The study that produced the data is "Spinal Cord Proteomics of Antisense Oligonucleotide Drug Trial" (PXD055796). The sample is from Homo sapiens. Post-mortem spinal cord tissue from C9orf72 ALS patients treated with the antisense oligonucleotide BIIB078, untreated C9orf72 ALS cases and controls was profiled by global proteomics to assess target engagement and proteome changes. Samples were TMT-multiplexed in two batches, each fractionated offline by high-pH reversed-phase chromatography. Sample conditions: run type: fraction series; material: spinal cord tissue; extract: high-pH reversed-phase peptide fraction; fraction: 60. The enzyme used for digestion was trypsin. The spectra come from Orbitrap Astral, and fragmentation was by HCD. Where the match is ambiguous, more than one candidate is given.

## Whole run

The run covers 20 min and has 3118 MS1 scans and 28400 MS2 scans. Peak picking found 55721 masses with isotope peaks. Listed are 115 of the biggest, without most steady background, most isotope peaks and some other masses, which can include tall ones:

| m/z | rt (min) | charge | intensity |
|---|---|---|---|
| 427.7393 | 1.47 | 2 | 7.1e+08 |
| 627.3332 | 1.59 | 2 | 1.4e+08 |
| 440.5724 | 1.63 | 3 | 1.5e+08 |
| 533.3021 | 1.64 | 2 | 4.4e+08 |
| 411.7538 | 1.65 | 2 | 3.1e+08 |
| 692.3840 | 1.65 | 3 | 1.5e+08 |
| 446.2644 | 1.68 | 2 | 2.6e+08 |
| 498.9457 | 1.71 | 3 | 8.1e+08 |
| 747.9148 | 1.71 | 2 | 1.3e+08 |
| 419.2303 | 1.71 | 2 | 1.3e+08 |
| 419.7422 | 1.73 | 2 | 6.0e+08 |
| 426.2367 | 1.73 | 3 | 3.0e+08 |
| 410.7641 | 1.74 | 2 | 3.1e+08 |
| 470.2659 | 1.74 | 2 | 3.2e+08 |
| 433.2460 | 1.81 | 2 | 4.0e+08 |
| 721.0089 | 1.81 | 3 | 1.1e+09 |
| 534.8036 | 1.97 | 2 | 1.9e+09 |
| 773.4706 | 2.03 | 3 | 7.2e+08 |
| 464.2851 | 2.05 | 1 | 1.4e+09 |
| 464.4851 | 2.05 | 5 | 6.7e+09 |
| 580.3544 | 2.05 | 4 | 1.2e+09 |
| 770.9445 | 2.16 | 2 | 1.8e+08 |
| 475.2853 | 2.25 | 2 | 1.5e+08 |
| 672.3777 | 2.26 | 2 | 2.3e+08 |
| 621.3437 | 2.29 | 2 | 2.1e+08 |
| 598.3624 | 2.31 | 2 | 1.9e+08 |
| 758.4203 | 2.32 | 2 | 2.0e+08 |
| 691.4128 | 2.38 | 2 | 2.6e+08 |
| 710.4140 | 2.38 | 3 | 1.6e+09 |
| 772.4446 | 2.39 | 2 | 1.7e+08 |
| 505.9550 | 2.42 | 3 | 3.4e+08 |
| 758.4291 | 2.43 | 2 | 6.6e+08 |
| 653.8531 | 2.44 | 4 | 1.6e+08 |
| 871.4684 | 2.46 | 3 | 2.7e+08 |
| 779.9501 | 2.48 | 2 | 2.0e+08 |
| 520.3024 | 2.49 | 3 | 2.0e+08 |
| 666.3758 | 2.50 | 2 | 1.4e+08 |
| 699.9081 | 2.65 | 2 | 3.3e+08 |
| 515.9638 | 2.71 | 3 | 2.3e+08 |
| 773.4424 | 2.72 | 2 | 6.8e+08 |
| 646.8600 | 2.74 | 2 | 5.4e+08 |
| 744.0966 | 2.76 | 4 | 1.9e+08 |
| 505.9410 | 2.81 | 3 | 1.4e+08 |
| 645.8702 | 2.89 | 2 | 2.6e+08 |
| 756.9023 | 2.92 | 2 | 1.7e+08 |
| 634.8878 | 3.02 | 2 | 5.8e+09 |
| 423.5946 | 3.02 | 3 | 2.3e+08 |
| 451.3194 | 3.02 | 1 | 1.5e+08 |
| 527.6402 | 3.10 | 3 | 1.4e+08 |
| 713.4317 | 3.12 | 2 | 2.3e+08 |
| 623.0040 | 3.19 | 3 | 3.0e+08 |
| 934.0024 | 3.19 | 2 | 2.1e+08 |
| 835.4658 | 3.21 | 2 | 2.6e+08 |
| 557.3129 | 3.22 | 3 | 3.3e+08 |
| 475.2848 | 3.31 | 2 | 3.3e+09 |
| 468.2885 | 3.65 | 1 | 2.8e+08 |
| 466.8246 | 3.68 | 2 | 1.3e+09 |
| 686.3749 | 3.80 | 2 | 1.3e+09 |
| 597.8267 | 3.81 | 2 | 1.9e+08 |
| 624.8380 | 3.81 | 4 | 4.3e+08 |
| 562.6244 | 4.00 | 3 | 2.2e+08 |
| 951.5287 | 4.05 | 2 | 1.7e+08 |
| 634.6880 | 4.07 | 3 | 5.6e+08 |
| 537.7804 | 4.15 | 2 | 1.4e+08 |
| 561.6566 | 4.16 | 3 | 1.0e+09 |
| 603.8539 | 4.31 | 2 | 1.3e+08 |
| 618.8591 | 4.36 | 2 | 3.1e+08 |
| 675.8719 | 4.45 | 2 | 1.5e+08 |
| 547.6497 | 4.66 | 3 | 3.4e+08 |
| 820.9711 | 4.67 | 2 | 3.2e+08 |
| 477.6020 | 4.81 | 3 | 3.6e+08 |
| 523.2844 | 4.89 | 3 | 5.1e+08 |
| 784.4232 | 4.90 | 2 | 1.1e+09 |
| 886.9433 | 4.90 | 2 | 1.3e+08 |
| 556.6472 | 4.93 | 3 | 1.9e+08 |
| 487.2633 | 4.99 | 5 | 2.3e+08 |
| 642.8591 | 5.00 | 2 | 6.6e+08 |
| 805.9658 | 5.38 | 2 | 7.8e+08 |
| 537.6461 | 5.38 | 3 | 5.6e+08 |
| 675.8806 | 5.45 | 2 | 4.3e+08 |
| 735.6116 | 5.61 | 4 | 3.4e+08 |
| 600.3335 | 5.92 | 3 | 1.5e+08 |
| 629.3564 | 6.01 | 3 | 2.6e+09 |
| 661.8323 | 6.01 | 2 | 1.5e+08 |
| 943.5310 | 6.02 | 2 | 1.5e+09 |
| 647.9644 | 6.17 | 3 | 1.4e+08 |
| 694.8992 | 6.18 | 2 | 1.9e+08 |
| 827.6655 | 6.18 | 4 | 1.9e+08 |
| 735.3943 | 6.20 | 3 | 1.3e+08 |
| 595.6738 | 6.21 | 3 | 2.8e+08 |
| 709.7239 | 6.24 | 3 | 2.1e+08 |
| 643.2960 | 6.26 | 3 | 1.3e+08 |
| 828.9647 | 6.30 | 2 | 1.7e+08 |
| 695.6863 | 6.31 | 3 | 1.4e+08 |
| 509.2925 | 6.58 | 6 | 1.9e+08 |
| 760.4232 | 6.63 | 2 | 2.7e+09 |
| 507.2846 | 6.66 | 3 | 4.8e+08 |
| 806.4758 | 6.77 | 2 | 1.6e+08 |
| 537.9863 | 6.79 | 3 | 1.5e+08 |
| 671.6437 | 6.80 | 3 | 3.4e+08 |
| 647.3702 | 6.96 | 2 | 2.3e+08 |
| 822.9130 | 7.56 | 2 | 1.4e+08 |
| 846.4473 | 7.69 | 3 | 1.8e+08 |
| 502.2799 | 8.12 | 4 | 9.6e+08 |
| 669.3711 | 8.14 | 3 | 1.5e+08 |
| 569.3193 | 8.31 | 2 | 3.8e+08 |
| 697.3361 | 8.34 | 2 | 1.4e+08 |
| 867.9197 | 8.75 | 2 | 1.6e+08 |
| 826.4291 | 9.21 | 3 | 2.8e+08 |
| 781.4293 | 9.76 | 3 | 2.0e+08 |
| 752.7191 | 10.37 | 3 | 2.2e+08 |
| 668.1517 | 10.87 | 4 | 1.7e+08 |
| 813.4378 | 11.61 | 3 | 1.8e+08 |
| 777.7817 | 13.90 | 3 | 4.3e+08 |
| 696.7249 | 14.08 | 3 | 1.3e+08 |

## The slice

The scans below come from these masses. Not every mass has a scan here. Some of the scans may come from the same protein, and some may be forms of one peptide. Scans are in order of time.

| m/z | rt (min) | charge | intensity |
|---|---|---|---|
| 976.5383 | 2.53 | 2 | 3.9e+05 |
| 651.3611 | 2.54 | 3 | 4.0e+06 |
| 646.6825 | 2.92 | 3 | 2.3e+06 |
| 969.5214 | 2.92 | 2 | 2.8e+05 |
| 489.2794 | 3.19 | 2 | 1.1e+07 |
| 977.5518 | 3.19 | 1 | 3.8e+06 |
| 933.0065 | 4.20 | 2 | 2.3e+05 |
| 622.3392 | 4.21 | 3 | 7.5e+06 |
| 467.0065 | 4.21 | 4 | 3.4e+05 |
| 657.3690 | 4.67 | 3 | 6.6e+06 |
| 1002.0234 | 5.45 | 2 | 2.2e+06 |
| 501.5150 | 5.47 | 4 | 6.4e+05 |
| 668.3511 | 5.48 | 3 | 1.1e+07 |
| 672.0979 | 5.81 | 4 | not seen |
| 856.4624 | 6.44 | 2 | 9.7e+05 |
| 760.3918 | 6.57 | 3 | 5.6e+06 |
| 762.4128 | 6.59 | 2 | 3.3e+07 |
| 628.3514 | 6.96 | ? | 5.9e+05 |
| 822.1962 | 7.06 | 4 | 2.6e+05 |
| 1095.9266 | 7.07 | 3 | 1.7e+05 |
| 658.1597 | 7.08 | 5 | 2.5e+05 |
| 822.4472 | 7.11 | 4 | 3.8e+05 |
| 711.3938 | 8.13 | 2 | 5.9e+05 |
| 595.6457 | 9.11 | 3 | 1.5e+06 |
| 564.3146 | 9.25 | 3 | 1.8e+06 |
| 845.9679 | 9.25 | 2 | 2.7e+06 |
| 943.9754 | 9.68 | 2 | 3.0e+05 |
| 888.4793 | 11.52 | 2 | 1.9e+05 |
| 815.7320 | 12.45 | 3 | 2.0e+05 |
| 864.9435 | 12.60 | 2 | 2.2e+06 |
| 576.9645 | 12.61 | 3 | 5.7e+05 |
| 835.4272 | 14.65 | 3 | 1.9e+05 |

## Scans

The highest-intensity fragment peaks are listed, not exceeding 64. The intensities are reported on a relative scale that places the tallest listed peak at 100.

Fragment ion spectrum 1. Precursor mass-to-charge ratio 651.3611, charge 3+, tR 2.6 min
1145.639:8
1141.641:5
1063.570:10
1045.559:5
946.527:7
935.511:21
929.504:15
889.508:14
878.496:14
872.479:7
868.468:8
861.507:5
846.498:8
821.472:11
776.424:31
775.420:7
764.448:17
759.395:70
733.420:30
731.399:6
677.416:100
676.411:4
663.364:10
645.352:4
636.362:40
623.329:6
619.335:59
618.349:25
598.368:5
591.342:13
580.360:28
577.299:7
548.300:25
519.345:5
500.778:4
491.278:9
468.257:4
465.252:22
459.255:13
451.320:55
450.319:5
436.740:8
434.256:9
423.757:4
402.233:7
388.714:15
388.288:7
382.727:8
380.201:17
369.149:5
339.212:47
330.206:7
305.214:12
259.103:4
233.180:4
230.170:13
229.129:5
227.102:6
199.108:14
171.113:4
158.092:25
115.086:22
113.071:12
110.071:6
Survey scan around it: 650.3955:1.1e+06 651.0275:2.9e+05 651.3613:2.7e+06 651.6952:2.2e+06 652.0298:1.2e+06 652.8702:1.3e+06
ID: [TMTpro]-EGGAR[Deamidated]LGAGGGSPEK[TMTpro] (fairly high)
Protein: E3 ubiquitin-protein ligase CHIP (STUB1, Q9UNE7)
Matched peaks: y(3) = 677.416, b(5)-NH3 = 759.395, b(4) = 619.335, y(1) = 451.320, y(3) 2+ = 339.212, b(5) = 776.424, y(2) = 580.360, b(3) = 548.300, b(7)-NH3 2+ = 465.252, y(7) = 935.511, b(5)-NH3 2+ = 380.201, y(4) = 764.448, b(5) 2+ = 388.714, b(7)-NH3 = 929.504, b(6) = 889.508, y(6) = 878.496, int PE-CO = 199.108, a(4) = 591.342, y(7)-H2O 2+ = 459.255, cleaved tag = 305.214, y(5) = 821.472, y(9) = 1063.570, b(1) = 434.256, b(2) = 491.278, y(4) 2+ = 382.727, b(6)-NH3 2+ = 436.740, y(5)-H2O 2+ = 402.233, b(7) = 946.527, b(6)-NH3 = 872.479, y(3)-H2O 2+ = 330.206, int PE = 227.102, y(13) 2+ = 731.399, a(6) = 861.507, int AR[Deamidated] = 229.129, y(9)-H2O = 1045.559, int LG = 171.113, prec-H2O 3+ = 645.352, int GGGS = 259.103, b(8)-NH3 2+ = 500.778, y(7) 2+ = 468.257

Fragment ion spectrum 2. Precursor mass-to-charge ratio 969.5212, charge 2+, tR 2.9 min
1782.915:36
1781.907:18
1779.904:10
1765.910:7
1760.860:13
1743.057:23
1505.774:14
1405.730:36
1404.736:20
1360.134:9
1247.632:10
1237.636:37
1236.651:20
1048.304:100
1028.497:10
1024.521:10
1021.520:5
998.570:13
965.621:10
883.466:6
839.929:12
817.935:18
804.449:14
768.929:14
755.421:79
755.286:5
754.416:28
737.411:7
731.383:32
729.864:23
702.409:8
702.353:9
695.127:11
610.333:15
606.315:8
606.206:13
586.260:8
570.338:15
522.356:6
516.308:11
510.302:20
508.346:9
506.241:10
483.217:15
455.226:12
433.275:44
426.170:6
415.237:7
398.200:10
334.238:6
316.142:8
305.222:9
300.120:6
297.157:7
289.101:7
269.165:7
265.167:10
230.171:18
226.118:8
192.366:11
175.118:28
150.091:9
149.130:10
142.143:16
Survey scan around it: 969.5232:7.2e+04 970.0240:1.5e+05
ID: [TMTpro]-GATPAPQAGEPSPGLGAR (fairly high)
Protein: Reticulon-1 (RTN1, Q16799)
Matched peaks: b(2) = 433.275, y(1) = 175.118, y(8) = 754.416, y(13) = 1236.651, y(15) = 1404.736, y(6) = 570.338, y(16) = 1505.774, b(8) = 998.570, b(3)-H2O = 516.308, b(5) = 702.409, int APQ = 297.157, a(1) = 334.238, y(9) = 883.466

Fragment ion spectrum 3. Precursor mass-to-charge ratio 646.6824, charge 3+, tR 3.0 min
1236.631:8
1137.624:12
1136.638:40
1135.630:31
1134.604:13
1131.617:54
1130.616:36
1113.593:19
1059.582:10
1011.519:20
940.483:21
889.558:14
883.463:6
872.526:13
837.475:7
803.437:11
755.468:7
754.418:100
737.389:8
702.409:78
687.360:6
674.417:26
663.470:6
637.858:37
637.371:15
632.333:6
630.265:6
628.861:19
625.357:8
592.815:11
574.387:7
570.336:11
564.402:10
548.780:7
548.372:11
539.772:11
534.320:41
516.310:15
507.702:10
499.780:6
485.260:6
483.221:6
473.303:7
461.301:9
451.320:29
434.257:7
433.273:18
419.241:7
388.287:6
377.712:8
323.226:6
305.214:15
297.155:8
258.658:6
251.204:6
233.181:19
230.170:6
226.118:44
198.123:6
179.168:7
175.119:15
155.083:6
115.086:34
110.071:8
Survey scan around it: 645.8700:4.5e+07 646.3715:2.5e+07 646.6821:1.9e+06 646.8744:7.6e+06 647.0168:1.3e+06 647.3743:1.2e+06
The same neutral mass as scan 2, in a different charge state and at about the same time. Recurring here: that scan's b(2), b(5), y(1), y(6), y(8), y(9) and y(13).
ID: [TMTpro]-GATPAPQAGEPSPGLGAR (high)
Protein: Reticulon-1 (RTN1, Q16799)
Matched peaks: y(8) = 754.418, b(5) = 702.409, b(3) = 534.320, a(5) = 674.417, y(10) = 940.483, y(11) = 1011.519, b(2) = 433.273, cleaved tag = 305.214, b(3)-H2O = 516.310, y(1) = 175.119, y(6) = 570.336, y(8) 2+ = 377.712, y(13) = 1236.631, int APQ = 297.155, y(8)-NH3 = 737.389, y(9) = 883.463, int PQAGE = 483.221

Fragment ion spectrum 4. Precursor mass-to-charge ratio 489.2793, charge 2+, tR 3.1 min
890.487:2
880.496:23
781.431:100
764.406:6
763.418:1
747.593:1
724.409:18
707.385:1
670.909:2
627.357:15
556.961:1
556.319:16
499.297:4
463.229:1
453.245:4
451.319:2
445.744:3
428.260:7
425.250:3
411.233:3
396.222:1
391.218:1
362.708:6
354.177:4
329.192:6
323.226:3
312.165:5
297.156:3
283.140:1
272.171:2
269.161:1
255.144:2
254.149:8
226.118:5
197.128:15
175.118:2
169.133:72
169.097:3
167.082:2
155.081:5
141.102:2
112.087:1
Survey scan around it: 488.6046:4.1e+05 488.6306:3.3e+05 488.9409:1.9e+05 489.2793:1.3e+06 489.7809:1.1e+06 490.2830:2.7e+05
ID: [TMTpro]-MAAAGPR (fairly high)
Protein: Desmocollin-3 (DSC3, Q14574), a common contaminant
Matched peaks: y(3) = 329.192, y(3)-NH3 = 312.165, y(1) = 175.118, y(2)-NH3 = 255.144, y(2) = 272.171, imm. R-NH3 = 112.087

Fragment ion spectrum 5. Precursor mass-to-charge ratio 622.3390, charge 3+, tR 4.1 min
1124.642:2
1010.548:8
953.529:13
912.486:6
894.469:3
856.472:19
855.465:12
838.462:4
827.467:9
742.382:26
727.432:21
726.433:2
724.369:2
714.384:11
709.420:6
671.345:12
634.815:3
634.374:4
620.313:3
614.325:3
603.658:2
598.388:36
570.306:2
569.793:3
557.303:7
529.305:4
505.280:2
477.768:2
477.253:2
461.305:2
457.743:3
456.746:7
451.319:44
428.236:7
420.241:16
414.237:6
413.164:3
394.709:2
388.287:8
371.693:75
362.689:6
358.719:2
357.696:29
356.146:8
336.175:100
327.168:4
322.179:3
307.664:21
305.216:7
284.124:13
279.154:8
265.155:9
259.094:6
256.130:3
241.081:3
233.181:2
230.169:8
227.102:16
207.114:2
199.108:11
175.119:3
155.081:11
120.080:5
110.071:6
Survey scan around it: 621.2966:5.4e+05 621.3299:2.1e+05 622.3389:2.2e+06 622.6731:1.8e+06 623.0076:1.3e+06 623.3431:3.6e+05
ID: [TMTpro]-DHGGALGPEEFK[TMTpro] (high)
Protein: Alpha-actinin-4 (ACTN4, O43707)
Matched peaks: b(4) 2+ = 336.175, b(5) 2+ = 371.693, y(1) = 451.319, y(2) = 598.388, b(5) = 742.382, y(3) = 727.432, b(3) 2+ = 307.664, y(4) = 856.472, b(1) = 420.241, int PE = 227.102, int GPE = 284.124, y(5) = 953.529, b(4) = 671.345, b(6) = 855.465, int PE-CO = 199.108, int GP = 155.081, y(11)-H2O 2+ = 714.384, a(6) = 827.467, b(2) 2+ = 279.154, y(6) = 1010.548, int PEE = 356.146, b(7) 2+ = 456.746, b(6) 2+ = 428.236, cleaved tag = 305.216, b(2) = 557.303, y(3)-H2O = 709.420, b(7) = 912.486, b(5)-H2O 2+ = 362.689, imm. H = 110.071, int EE = 259.094, imm. F = 120.080, y(4)-H2O = 838.462, a(2) = 529.305, b(4)-H2O 2+ = 327.168, b(3) = 614.325, b(9) 2+ = 569.793, b(7)-H2O = 894.469, int GPEE = 413.164, int EE-H2O = 241.081, b(8) 2+ = 505.280, b(5)-H2O = 724.369

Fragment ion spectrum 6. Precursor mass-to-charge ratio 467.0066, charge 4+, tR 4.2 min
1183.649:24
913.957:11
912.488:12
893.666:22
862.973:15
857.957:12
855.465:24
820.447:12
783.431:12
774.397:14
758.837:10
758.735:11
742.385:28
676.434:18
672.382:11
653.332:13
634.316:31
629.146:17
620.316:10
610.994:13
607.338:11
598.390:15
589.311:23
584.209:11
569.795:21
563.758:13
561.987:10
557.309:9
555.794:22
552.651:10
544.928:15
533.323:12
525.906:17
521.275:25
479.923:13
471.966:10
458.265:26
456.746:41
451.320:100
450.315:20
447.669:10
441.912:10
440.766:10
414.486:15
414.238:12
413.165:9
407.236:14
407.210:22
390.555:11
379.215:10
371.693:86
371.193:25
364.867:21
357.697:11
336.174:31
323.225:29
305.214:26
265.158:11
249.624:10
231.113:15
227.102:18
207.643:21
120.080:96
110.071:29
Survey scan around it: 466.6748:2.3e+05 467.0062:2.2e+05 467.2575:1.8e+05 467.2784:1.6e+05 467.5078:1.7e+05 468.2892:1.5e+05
The same neutral mass as scan 5, at another charge and at about the same time. Shared peaks include that scan's b(5), b(5) 2+, b(6), b(7), b(7) 2+, b(9) 2+, y(1) and y(2).
ID: [TMTpro]-DHGGALGPEEFK[TMTpro] (high)
Protein: Alpha-actinin-4 (ACTN4, O43707)
Matched peaks: y(1) = 451.320, imm. F = 120.080, b(5) 2+ = 371.693, b(7) 2+ = 456.746, b(10) 2+ = 634.316, b(4) 2+ = 336.174, imm. H = 110.071, b(5) = 742.385, cleaved tag = 305.214, b(6) = 855.465, b(9) 2+ = 569.795, int PE = 227.102, y(2) = 598.390, b(4)-H2O = 653.332, b(7) = 912.488, int GPEE = 413.165

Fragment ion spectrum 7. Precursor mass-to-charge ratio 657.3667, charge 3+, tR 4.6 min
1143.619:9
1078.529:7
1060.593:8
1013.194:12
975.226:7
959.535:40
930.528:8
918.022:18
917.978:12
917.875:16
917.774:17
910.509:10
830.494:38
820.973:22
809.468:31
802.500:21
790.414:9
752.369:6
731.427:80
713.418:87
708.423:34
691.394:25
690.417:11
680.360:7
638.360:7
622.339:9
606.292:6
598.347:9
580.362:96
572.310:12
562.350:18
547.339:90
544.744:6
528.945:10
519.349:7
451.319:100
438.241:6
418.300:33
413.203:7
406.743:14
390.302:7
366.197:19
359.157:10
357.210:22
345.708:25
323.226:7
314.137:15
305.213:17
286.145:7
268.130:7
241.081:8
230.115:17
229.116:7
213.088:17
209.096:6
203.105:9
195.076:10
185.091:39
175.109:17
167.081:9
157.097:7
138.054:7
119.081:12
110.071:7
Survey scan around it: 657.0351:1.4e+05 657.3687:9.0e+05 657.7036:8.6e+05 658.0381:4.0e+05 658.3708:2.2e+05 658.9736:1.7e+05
ID: [TMTpro]-IEPSVETTTQEK[TMTpro] (high)
Protein: Reticulon-1 (RTN1, Q16799)
Matched peaks: y(1) = 451.319, y(2) = 580.362, b(2) = 547.339, b(4)-H2O = 713.418, b(4) = 731.427, b(6) = 959.535, int PS = 185.091, b(5) = 830.494, y(3) = 708.423, b(1) = 418.300, y(4) = 809.468, y(3)-H2O 2+ = 345.708, y(3)-NH3 = 691.394, a(5) = 802.500, y(2)-H2O = 562.350, int TQ = 230.115, cleaved tag = 305.213, int EPS = 314.137, y(3)-H2O = 690.417, y(5) = 910.509, int TQE = 359.157, int PS-H2O = 167.081, b(8)-H2O = 1143.619, b(7) = 1060.593, int PS-CO = 157.097, int EPSV = 413.203, a(2) = 519.349, int VE = 229.116, a(1) = 390.302

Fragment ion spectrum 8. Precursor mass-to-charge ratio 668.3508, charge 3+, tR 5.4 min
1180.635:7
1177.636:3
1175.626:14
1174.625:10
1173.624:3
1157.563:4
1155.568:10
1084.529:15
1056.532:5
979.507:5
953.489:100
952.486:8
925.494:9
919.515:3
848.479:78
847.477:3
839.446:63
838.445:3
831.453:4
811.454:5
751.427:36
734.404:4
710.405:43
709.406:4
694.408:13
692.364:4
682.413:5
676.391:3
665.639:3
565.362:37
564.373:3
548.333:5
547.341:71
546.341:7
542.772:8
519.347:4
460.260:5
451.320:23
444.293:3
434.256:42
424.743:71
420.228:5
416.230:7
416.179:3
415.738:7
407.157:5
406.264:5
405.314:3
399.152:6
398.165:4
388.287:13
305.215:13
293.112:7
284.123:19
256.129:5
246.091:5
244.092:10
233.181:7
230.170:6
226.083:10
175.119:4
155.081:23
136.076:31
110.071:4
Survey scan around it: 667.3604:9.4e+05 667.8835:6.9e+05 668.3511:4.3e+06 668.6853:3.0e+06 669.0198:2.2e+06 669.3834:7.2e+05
ID: [TMTpro]-EIYENMAPGENK[TMTpro] (high)
Protein: 26S proteasome non-ATPase regulatory subunit 2 (PSMD2, Q13200)
Matched peaks: b(5) = 953.489, y(5) = 848.479, b(2) = 547.341, y(5) 2+ = 424.743, b(4) = 839.446, b(3) = 710.405, b(1) = 434.256, y(2) = 565.362, y(4) = 751.427, imm. Y = 136.076, int PG = 155.081, y(1) = 451.320, int PGE = 284.123, b(6) = 1084.529, y(3) = 694.408, cleaved tag = 305.215, int EN-H2O = 226.083, int EN = 244.092, b(7) = 1155.568, a(5) = 925.494, y(5)-H2O 2+ = 415.738, int YE = 293.112, y(5)-NH3 2+ = 416.230, a(4) = 811.454, int YEN = 407.157, a(3) = 682.413, y(6) 2+ = 460.260, a(1) = 406.264, y(2)-NH3 = 548.333, a(6) = 1056.532, int NM = 246.091, a(2) = 519.347, int PGEN = 398.165, y(5)-NH3 = 831.453, y(4)-NH3 = 734.404, y(3)-H2O = 676.391, y(6) = 919.515

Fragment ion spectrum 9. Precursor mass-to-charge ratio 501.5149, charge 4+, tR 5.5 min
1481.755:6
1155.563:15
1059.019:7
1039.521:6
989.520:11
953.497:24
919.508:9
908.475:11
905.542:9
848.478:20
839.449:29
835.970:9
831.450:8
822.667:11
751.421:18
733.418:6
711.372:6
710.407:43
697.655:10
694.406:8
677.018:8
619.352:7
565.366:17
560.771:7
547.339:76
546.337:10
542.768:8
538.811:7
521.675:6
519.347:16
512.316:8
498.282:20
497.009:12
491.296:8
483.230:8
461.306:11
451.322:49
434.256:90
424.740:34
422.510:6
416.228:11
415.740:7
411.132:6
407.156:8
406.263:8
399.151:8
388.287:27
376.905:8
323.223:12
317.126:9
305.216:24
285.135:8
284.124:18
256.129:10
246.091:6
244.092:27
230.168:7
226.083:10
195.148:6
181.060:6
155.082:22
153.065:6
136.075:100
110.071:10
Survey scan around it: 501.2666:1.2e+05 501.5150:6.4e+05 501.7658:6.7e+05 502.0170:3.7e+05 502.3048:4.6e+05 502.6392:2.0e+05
The same neutral mass as scan 8, at another charge and at about the same time. The peaks in common include scan 8's b(7), y(1), y(2), y(3), y(4), y(5), y(5) 2+ and y(6).
ID: [TMTpro]-EIYENMAPGENK[TMTpro] (high)
Protein: 26S proteasome non-ATPase regulatory subunit 2 (PSMD2, Q13200)
Matched peaks: imm. Y = 136.075, b(1) = 434.256, b(2) = 547.339, y(1) = 451.322, b(3) = 710.407, y(5) 2+ = 424.740, b(4) = 839.449, int EN = 244.092, cleaved tag = 305.216, b(5) = 953.497, int PG = 155.082, y(5) = 848.478, y(4) = 751.421, int PGE = 284.124, y(2) = 565.366, a(2) = 519.347, b(7) = 1155.563, prec-H2O 4+ = 497.009, y(5)-NH3 2+ = 416.228, int EN-H2O = 226.083, y(6) = 919.508, int NMA = 317.126, int YEN = 407.156, y(3) = 694.406, y(5)-NH3 = 831.450, a(1) = 406.263, y(5)-H2O 2+ = 415.740, y(4)-H2O = 733.418, int NM = 246.091

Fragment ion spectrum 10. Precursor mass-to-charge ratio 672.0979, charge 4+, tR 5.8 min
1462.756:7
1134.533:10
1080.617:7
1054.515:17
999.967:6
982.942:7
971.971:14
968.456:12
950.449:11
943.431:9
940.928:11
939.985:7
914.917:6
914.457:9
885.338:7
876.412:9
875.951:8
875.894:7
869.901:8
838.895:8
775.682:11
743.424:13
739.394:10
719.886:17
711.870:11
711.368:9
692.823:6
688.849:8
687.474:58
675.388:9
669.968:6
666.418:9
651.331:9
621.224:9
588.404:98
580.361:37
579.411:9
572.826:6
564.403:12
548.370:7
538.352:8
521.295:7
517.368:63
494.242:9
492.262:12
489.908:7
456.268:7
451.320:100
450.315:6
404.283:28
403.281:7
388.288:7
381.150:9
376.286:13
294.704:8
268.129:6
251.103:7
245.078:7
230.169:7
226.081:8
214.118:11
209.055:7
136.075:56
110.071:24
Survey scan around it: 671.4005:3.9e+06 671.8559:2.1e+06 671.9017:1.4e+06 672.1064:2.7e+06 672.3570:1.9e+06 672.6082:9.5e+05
ID: [TMTpro]-VLAVNQENEHLM[Oxidation]EDYEK[TMTpro] (high)
Protein: Alpha-actinin-4 (ACTN4, O43707)
Matched peaks: y(1) = 451.320, b(3) = 588.404, b(2) = 517.368, b(4) = 687.474, imm. Y = 136.075, y(2) = 580.361, b(1) = 404.283, imm. H = 110.071, b(10) 2+ = 719.886, b(14) 2+ = 971.971, y(3) = 743.424, a(1) = 376.286, b(10)-NH3 2+ isotope = 711.870, int VN = 214.118, y(6) = 1134.533, b(13) 2+ = 914.457, b(10)-NH3 2+ = 711.368, int NEH = 381.150, y(11)-H2O 2+ = 869.901, int ED = 245.078, y(13) 2+ = 999.967

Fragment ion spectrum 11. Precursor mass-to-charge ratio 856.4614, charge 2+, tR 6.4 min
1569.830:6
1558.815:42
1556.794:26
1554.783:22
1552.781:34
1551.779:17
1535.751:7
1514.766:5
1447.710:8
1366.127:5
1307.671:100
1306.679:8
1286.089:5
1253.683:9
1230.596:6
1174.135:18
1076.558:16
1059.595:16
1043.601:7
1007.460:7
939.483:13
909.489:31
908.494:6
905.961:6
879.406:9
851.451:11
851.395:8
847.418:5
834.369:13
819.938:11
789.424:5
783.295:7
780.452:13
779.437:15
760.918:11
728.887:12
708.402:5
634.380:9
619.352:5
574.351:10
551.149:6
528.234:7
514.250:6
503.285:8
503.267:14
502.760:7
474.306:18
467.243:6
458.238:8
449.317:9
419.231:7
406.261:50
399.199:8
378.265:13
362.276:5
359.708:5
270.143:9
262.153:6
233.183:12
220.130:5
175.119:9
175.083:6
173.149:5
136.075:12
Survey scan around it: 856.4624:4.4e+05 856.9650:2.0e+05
ID: [TMTpro]-TPATEEAAYLVSR (high)
Protein: 5-phosphohydroxy-L-lysine phospho-lyase (PHYKPL, Q8IUZ5)
Matched peaks: b(1) = 406.261, y(4) = 474.306, y(7) = 779.437, a(1) = 378.265, imm. Y = 136.075, b(3) = 574.351, y(1) = 175.119, y(12) = 1306.679, y(2) = 262.153, y(8) = 908.494, y(5)-H2O = 619.352, y(6) = 708.402

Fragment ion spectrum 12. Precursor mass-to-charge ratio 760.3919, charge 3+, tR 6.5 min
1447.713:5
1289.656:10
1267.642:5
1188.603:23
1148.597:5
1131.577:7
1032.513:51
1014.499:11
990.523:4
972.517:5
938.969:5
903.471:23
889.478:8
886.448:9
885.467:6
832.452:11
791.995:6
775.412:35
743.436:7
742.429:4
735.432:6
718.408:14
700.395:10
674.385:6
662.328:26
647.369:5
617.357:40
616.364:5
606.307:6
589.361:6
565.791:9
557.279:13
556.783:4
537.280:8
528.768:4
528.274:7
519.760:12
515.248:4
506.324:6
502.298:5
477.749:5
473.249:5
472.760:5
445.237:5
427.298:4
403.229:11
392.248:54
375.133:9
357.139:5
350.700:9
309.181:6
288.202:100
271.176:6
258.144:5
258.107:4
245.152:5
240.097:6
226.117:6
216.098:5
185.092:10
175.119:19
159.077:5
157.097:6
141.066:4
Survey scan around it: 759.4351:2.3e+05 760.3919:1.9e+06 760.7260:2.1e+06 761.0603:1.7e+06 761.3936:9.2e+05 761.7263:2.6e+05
ID: [TMTpro]-SPQTNGTTGVEQIC[Carbamidomethyl]VDIR (high)
Protein: Neuronal membrane glycoprotein M6-b (GPM6B, Q13491)
Matched peaks: y(2) = 288.202, b(1) = 392.248, y(8) = 1032.513, b(3) = 617.357, y(6) = 775.412, y(5) = 662.328, y(7) = 903.471, y(10) = 1188.603, y(1) = 175.119, b(4) = 718.408, y(9)-H2O 2+ = 557.279, y(3) = 403.229, y(8)-H2O = 1014.499, b(5) = 832.452, y(11) = 1289.656, b(4)-H2O = 700.395, int C[Carbamidomethyl]VD = 375.133, y(7)-NH3 = 886.448, b(6) = 889.478, y(9) = 1131.577, a(3) = 589.361, int GV = 157.097, int PQ = 226.117, y(2)-NH3 = 271.176, int EQ-H2O = 240.097, y(7)-H2O = 885.467, int TN = 216.098, b(9) = 1148.597, int GT = 159.077, int TGV = 258.144, y(4) = 502.298, y(13) = 1447.713, b(7)-H2O = 972.517, int GT-H2O = 141.066, int EQ = 258.107, b(7) = 990.523

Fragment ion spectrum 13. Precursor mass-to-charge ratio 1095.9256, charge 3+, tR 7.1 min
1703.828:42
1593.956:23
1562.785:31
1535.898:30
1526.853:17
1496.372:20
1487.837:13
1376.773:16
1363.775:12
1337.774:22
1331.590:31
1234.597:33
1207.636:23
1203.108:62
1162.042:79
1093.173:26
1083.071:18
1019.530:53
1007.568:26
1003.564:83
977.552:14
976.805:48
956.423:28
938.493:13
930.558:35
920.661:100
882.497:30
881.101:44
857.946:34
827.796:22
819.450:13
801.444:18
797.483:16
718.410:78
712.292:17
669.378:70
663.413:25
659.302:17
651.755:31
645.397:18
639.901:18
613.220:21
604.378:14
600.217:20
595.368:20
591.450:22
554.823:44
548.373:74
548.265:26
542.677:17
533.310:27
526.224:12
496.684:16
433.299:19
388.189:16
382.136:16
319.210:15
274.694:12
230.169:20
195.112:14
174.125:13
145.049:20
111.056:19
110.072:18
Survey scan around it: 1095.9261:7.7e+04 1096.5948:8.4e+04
ID: [TMTpro]-QK[TMTpro]EDVEVVGGSDGEGAIGLSSDPK[TMTpro] (fairly high)
Protein: Anaphase-promoting complex subunit CDC26 (CDC26, Q8NHZ8)
Matched peaks: y(2) = 548.373, b(6) 2+ = 669.378, b(14) 2+ = 1019.530, b(8) = 1535.898, y(7) = 1007.568, y(3) = 663.413, b(6) = 1337.774, b(2) 2+ = 433.299, y(3)-H2O = 645.397, y(5)-H2O = 819.450, y(2) 2+ = 274.694

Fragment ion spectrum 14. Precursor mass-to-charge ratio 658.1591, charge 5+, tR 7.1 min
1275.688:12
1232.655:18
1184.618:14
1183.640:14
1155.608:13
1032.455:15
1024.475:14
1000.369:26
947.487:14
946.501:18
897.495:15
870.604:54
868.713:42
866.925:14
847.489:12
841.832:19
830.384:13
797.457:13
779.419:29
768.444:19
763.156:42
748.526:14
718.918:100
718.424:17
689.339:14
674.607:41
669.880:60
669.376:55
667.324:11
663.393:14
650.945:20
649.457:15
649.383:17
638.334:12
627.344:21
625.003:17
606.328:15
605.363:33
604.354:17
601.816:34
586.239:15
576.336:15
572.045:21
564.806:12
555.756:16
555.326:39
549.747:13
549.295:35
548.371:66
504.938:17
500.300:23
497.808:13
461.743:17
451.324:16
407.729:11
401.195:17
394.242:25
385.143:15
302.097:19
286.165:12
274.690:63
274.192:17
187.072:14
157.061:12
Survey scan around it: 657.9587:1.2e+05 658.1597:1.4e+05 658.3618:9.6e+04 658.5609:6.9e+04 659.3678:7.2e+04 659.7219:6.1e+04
ID: [TMTpro]-QK[TMTpro]EDVEVVGGSDGEGAIGLSSDPK[TMTpro] via the M+1 peak (fairly high)
Protein: Anaphase-promoting complex subunit CDC26 (CDC26, Q8NHZ8)
Matched peaks: b(7) 2+ = 718.918, y(2) = 548.371, y(2) 2+ = 274.690, b(6) 2+ isotope = 669.880, b(6) 2+ = 669.376, b(4) 2+ = 555.326, b(8) 2+ = 768.444, int DGE = 302.097, b(13)-NH3 2+ = 946.501, y(1) = 451.324, y(3) = 663.393, y(16)-H2O 2+ = 866.925, b(3) 2+ = 497.808

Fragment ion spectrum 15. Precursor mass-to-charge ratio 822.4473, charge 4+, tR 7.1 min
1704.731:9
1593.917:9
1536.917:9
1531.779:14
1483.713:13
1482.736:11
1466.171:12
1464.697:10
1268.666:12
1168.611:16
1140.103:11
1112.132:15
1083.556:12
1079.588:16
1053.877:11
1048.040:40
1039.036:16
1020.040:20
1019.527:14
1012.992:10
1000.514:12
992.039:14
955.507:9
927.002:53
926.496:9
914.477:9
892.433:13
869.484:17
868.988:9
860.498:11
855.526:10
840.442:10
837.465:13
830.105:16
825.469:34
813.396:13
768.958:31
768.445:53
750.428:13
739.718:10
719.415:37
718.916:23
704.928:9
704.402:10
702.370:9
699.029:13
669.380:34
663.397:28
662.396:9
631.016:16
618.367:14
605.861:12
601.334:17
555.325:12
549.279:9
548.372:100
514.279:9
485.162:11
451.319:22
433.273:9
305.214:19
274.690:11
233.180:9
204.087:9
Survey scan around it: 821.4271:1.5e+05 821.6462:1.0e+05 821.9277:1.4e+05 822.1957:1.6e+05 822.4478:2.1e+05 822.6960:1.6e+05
ID: [TMTpro]-QK[TMTpro]EDVEVVGGSDGEGAIGLSSDPK[TMTpro] via the M+1 peak (high)
Protein: Anaphase-promoting complex subunit CDC26 (CDC26, Q8NHZ8)
Matched peaks: y(2) = 548.372, b(12) 2+ isotope = 927.002, b(8) 2+ = 768.445, b(15) 2+ = 1048.040, b(7) 2+ isotope = 719.415, b(10) 2+ = 825.469, b(6) 2+ = 669.380, y(3) = 663.397, b(7) 2+ = 718.916, y(1) = 451.319, cleaved tag = 305.214, b(11) 2+ isotope = 869.484, b(15)-H2O 2+ = 1039.036, b(18) 2+ = 1168.611, b(14) 2+ = 1019.527, y(13)-H2O = 1531.779, y(5) = 837.465, y(4) = 750.428, b(16) 2+ = 1083.556, b(20) 2+ = 1268.666, b(4) 2+ = 555.325, y(2) 2+ = 274.690, b(17) 2+ = 1140.103, b(11) 2+ = 868.988, b(1) = 433.273, b(12) 2+ = 926.496

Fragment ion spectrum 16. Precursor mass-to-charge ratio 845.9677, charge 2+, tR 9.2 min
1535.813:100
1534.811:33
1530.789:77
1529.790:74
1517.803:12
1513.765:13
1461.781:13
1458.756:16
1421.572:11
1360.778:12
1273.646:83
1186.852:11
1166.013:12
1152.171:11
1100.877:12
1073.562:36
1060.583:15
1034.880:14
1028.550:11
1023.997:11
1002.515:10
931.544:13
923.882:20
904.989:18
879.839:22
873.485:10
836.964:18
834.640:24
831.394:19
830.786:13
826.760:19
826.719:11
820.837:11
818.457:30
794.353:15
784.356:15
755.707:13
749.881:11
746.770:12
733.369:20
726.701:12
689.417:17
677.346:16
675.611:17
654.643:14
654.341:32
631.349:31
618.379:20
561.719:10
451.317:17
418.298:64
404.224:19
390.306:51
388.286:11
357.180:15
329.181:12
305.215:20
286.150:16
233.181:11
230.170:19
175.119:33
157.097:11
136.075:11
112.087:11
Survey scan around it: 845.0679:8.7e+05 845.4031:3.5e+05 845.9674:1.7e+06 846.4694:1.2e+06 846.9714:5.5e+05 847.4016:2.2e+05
ID: [TMTpro]-IAEAEIENLTGAR (high)
Protein: Deubiquitinase OTUD6B (OTUD6B, Q8N6M0)
Matched peaks: y(12) = 1273.646, b(1) = 418.298, a(1) = 390.306, y(10) = 1073.562, y(1) = 175.119, y(6) = 631.349, b(5) = 818.457, b(3) = 618.379, cleaved tag = 305.215, y(4) = 404.224, prec-H2O 2+ = 836.964, b(4) = 689.417, y(3)-NH3 = 286.150, int IEN = 357.180, b(7) = 1060.583, b(6) = 931.544, int NLT = 329.181, imm. R-NH3 = 112.087, y(9) = 1002.515, y(8) = 873.485

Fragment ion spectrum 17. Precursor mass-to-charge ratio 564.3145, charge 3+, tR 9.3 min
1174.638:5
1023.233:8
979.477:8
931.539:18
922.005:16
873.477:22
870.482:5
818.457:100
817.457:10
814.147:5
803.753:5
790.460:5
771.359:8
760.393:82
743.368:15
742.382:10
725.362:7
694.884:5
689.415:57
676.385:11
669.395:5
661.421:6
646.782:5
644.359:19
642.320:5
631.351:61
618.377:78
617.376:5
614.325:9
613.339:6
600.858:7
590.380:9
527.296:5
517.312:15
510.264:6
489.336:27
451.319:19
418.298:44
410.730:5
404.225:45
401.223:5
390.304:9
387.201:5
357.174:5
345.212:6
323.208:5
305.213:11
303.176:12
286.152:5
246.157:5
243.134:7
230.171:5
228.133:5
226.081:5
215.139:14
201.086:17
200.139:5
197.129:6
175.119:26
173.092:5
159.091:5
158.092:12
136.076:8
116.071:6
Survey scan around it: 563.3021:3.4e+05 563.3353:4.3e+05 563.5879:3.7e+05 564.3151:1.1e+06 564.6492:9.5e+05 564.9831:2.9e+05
Same neutral mass as scan 16, in a different charge state and at about the same time. The peaks in common include that scan's b(3), b(4), b(5), b(6), y(1), y(4), y(6) and y(8).
ID: [TMTpro]-IAEAEIENLTGAR (high)
Protein: Deubiquitinase OTUD6B (OTUD6B, Q8N6M0)
Matched peaks: b(5) = 818.457, y(7) = 760.393, b(3) = 618.377, y(6) = 631.351, b(4) = 689.415, y(4) = 404.225, b(1) = 418.298, b(2) = 489.336, y(1) = 175.119, y(8) = 873.477, b(6) = 931.539, int AE = 201.086, y(5) = 517.312, y(7)-NH3 = 743.368, int LT = 215.139, y(3) = 303.176, y(1)-NH3 = 158.092, cleaved tag = 305.213, y(7)-H2O = 742.382, y(6)-NH3 = 614.325, a(1) = 390.304, a(3) = 590.380, int EI = 243.134, a(4) = 661.421, int LT-H2O = 197.129, y(6)-H2O = 613.339, int NL-CO = 200.139, y(2) = 246.157, int IEN = 357.174, y(4)-NH3 = 387.201, int AE-CO = 173.092, y(3)-NH3 = 286.152, a(5) = 790.460, int NL = 228.133

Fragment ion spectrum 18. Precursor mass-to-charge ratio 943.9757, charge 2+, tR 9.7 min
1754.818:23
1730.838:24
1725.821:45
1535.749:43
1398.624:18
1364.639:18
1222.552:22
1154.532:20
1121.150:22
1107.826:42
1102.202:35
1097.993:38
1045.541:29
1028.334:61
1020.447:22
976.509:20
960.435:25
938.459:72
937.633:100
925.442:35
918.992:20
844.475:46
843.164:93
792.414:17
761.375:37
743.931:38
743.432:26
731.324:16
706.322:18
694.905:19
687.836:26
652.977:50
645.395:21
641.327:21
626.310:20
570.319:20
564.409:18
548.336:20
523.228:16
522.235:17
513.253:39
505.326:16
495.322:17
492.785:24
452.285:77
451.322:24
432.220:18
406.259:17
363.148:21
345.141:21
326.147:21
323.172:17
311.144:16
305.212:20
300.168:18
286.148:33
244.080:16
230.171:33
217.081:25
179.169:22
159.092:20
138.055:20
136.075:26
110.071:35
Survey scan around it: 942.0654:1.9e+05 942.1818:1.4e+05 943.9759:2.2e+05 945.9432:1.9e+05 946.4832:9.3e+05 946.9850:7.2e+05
ID: [TMTpro]-FAPYIDDLSEEQR (low)
Protein: Reticulon-1 (RTN1, Q16799), if the peptide is right
Matched peaks: b(1) = 452.285, y(6) = 761.375, y(2)-NH3 = 286.148, imm. Y = 136.075, cleaved tag = 305.212, y(11) = 1364.639, y(3) = 432.220, a(2) = 495.322

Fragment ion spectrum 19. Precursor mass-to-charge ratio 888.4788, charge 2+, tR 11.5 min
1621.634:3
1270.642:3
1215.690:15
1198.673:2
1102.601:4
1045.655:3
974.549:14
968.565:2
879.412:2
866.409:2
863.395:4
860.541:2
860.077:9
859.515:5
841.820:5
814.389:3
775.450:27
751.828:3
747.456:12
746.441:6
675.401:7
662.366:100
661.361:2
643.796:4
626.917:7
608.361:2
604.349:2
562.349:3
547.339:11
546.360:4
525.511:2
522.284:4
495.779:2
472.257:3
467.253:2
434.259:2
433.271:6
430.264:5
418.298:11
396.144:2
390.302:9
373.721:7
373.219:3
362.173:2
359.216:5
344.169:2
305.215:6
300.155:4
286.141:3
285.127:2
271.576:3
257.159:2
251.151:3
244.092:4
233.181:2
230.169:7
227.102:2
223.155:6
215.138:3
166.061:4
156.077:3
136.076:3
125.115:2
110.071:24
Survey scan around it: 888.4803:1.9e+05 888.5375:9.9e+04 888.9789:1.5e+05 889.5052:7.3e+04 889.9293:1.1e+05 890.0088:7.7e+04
ID: [TMTpro]-QLEAIDQLHLEY (high)
Protein: Alpha-actinin-4 (ACTN4, O43707)
Matched peaks: imm. H = 110.071, b(8) = 1215.690, b(6) = 974.549, b(3) = 675.401, b(4) = 746.441, b(1) = 433.271, cleaved tag = 305.215, b(5) = 859.515, b(2) = 546.360, int AID = 300.155, b(7) = 1102.601, imm. Y = 136.076, b(8)-NH3 = 1198.673

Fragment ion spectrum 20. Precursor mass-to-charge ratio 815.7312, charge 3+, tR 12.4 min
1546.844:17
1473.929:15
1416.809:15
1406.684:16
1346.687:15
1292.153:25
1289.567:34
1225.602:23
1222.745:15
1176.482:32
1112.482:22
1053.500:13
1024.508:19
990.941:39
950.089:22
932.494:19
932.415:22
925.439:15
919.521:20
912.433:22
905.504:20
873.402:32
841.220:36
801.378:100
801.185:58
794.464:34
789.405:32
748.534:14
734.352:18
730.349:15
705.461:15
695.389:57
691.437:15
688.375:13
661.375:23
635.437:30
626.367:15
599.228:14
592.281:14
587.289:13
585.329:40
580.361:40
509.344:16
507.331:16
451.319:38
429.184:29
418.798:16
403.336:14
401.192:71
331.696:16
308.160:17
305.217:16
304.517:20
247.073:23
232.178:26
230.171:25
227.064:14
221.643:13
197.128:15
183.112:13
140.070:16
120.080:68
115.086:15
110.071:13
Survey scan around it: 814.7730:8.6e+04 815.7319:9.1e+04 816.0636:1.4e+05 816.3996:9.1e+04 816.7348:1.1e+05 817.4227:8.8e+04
ID: [TMTpro]-YM[Oxidation]ADMDELFSQVDEK[TMTpro] (high)
Protein: E3 ubiquitin-protein ligase CHIP (STUB1, Q9UNE7)
Matched peaks: b(4) = 801.378, imm. F = 120.080, y(3) = 695.389, y(2) = 580.361, y(1) = 451.319, y(4) = 794.464, b(8) = 1289.567, b(7) = 1176.482, b(7)-CH4SO = 1112.482, b(5) = 932.415

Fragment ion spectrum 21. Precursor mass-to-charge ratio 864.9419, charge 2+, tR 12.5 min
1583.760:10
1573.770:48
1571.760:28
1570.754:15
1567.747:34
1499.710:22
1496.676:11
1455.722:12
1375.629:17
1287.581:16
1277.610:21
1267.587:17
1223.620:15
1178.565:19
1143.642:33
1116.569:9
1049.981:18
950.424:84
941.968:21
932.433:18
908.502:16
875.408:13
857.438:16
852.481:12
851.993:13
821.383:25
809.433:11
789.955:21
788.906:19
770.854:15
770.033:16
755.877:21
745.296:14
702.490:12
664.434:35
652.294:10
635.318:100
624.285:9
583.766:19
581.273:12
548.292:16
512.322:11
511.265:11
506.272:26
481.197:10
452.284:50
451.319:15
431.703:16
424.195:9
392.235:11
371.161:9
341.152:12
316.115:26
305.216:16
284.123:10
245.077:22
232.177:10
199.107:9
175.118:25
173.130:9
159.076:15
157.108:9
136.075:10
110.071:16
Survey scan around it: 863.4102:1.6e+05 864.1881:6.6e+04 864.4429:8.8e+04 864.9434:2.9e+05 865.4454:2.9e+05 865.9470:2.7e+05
ID: [TMTpro]-FVLDEADEMLSR (high)
Protein: Eukaryotic initiation factor 4A-I (EIF4A1, P60842) (or a close relative)
Matched peaks: y(5) = 635.318, y(8) = 950.424, b(1) = 452.284, b(3) = 664.434, y(4) = 506.272, int DEA = 316.115, y(1) = 175.118, y(7) = 821.383, y(11) = 1277.610, y(8)-H2O = 932.433, b(5) = 908.502, cleaved tag = 305.216, b(8) = 1223.620, y(1)-H2O = 157.108

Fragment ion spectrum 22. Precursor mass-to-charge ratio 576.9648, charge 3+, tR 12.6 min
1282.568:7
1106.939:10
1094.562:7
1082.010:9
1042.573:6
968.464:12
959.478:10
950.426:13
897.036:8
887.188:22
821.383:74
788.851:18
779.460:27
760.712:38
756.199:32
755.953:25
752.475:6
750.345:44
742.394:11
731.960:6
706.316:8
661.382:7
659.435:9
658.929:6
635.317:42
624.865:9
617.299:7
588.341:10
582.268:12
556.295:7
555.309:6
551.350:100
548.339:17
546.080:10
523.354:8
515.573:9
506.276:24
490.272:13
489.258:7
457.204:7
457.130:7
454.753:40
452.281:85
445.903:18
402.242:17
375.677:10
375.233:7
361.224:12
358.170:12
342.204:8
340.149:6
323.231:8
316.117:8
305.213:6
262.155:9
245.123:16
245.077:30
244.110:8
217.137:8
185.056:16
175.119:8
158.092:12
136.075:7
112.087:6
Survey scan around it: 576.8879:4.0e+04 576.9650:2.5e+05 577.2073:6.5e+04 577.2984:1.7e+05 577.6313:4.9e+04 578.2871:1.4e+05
The same neutral mass as scan 21, at another charge and at about the same time. The peaks in common include scan 21's b(1), y(1), y(4), y(5), y(7) and y(8).
ID: [TMTpro]-FVLDEADEMLSR (high)
Protein: Eukaryotic initiation factor 4A-I (EIF4A1, P60842) (or a close relative)
Matched peaks: b(2) = 551.350, b(1) = 452.281, y(7) = 821.383, y(6) = 750.345, y(5) = 635.317, int DE = 245.077, b(4) = 779.460, y(4) = 506.276, y(2)-NH3 = 245.123, y(8) = 950.426, y(1)-NH3 = 158.092, y(6) 2+ = 375.677, y(2) = 262.155, a(2) = 523.354, y(1) = 175.119, y(5)-H2O = 617.299, b(7) = 1094.562, y(3) = 375.233, cleaved tag = 305.213, imm. R-NH3 = 112.087

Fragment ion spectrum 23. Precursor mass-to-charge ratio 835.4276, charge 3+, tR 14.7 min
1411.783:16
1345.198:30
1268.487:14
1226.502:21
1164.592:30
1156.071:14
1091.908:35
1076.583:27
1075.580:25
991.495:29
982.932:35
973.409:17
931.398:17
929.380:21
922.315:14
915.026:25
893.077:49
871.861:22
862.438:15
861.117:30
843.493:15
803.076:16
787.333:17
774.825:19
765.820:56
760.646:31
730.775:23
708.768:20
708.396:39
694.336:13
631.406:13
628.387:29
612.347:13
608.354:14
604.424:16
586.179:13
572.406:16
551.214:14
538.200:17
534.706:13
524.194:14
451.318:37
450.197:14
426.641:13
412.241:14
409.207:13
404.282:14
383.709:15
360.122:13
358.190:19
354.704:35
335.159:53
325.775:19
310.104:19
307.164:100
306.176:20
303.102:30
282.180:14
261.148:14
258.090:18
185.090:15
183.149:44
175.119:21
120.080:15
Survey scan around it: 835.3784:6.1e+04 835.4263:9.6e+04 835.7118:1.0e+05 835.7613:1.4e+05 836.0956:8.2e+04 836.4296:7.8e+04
ID: [Acetyl]-MEGLEENGGVVQVGELLPC[Carbamidomethyl]K[TMTpro] (fairly high)
Protein: Zinc finger C2HC domain-containing protein 1A (ZC2HC1A, Q96GY0)
Matched peaks: y(3) = 708.396, y(1) = 451.318, y(3) 2+ = 354.704, b(2) = 303.102, y(2) 2+ = 306.176, b(3) = 360.122

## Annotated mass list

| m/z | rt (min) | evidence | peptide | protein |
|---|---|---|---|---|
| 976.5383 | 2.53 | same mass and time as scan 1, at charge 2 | [TMTpro]-EGGAR[Deamidated]LGAGGGSPEK[TMTpro] | STUB1 |
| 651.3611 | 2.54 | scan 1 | [TMTpro]-EGGAR[Deamidated]LGAGGGSPEK[TMTpro] | STUB1 |
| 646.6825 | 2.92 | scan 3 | [TMTpro]-GATPAPQAGEPSPGLGAR | RTN1 |
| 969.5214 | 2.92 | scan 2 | [TMTpro]-GATPAPQAGEPSPGLGAR | RTN1 |
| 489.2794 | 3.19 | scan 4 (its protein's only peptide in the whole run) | [TMTpro]-MAAAGPR | DSC3, a contaminant (rests on one peptide) |
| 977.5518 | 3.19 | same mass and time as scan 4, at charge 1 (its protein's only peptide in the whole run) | [TMTpro]-MAAAGPR | DSC3, a contaminant (rests on one peptide) |
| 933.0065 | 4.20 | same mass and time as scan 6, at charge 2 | [TMTpro]-DHGGALGPEEFK[TMTpro] | ACTN4 |
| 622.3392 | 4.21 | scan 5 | [TMTpro]-DHGGALGPEEFK[TMTpro] | ACTN4 |
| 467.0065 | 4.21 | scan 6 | [TMTpro]-DHGGALGPEEFK[TMTpro] | ACTN4 |
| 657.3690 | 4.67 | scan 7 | [TMTpro]-IEPSVETTTQEK[TMTpro] | RTN1 |
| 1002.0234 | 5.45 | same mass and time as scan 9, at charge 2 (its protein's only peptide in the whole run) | [TMTpro]-EIYENMAPGENK[TMTpro] | PSMD2 (rests on one peptide) |
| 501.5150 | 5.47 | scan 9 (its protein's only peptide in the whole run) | [TMTpro]-EIYENMAPGENK[TMTpro] | PSMD2 (rests on one peptide) |
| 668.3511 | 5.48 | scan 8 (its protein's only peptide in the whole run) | [TMTpro]-EIYENMAPGENK[TMTpro] | PSMD2 (rests on one peptide) |
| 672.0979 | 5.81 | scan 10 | [TMTpro]-VLAVNQENEHLM[Oxidation]EDYEK[TMTpro] | ACTN4 |
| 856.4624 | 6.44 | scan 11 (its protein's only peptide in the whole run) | [TMTpro]-TPATEEAAYLVSR | PHYKPL (rests on one peptide) |
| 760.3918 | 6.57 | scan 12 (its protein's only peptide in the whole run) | [TMTpro]-SPQTNGTTGVEQIC[Carbamidomethyl]VDIR | GPM6B (rests on one peptide) |
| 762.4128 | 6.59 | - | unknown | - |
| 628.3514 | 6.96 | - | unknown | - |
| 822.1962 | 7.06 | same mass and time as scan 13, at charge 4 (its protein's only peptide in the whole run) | [TMTpro]-QK[TMTpro]EDVEVVGGSDGEGAIGLSSDPK[TMTpro] | CDC26 (rests on one peptide) |
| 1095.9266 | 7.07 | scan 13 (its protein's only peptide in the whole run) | [TMTpro]-QK[TMTpro]EDVEVVGGSDGEGAIGLSSDPK[TMTpro] | CDC26 (rests on one peptide) |
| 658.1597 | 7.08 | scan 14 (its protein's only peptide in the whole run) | [TMTpro]-QK[TMTpro]EDVEVVGGSDGEGAIGLSSDPK[TMTpro] via the M+1 peak | CDC26 (rests on one peptide) |
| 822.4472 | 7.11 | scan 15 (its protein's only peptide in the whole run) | [TMTpro]-QK[TMTpro]EDVEVVGGSDGEGAIGLSSDPK[TMTpro] via the M+1 peak | CDC26 (rests on one peptide) |
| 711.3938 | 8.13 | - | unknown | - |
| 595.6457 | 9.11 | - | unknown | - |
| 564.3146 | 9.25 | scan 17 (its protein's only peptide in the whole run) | [TMTpro]-IAEAEIENLTGAR | OTUD6B (rests on one peptide) |
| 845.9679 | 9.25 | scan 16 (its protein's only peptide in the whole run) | [TMTpro]-IAEAEIENLTGAR | OTUD6B (rests on one peptide) |
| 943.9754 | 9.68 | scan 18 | [TMTpro]-FAPYIDDLSEEQR (uncertain) | RTN1, if the peptide is right |
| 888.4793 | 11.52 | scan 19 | [TMTpro]-QLEAIDQLHLEY | ACTN4 |
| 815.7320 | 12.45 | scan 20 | [TMTpro]-YM[Oxidation]ADMDELFSQVDEK[TMTpro] | STUB1 |
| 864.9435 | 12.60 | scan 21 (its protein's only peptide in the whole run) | [TMTpro]-FVLDEADEMLSR | EIF4A1 (or a close relative) (rests on one peptide) |
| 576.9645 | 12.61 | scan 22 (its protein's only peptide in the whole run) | [TMTpro]-FVLDEADEMLSR | EIF4A1 (or a close relative) (rests on one peptide) |
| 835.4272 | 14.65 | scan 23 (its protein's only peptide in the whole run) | [Acetyl]-MEGLEENGGVVQVGELLPC[Carbamidomethyl]K[TMTpro] | ZC2HC1A (rests on one peptide) |

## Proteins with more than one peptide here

- Scans 1 and 20: 2 peptides of E3 ubiquitin-protein ligase CHIP (STUB1, Q9UNE7). These scans cover residues 8-22 and 207-221 of its 303 residues.
- Scans 2, 3 and 7: 2 peptides of Reticulon-1 (RTN1, Q16799). These scans cover residues 37-54 and 288-299 of its 776 residues. Scan 18 may belong here too.
- Scans 5, 6, 10 and 19: 3 peptides of Alpha-actinin-4 (ACTN4, O43707). These scans cover residues 284-300, 522-533 and 780-791 of its 911 residues.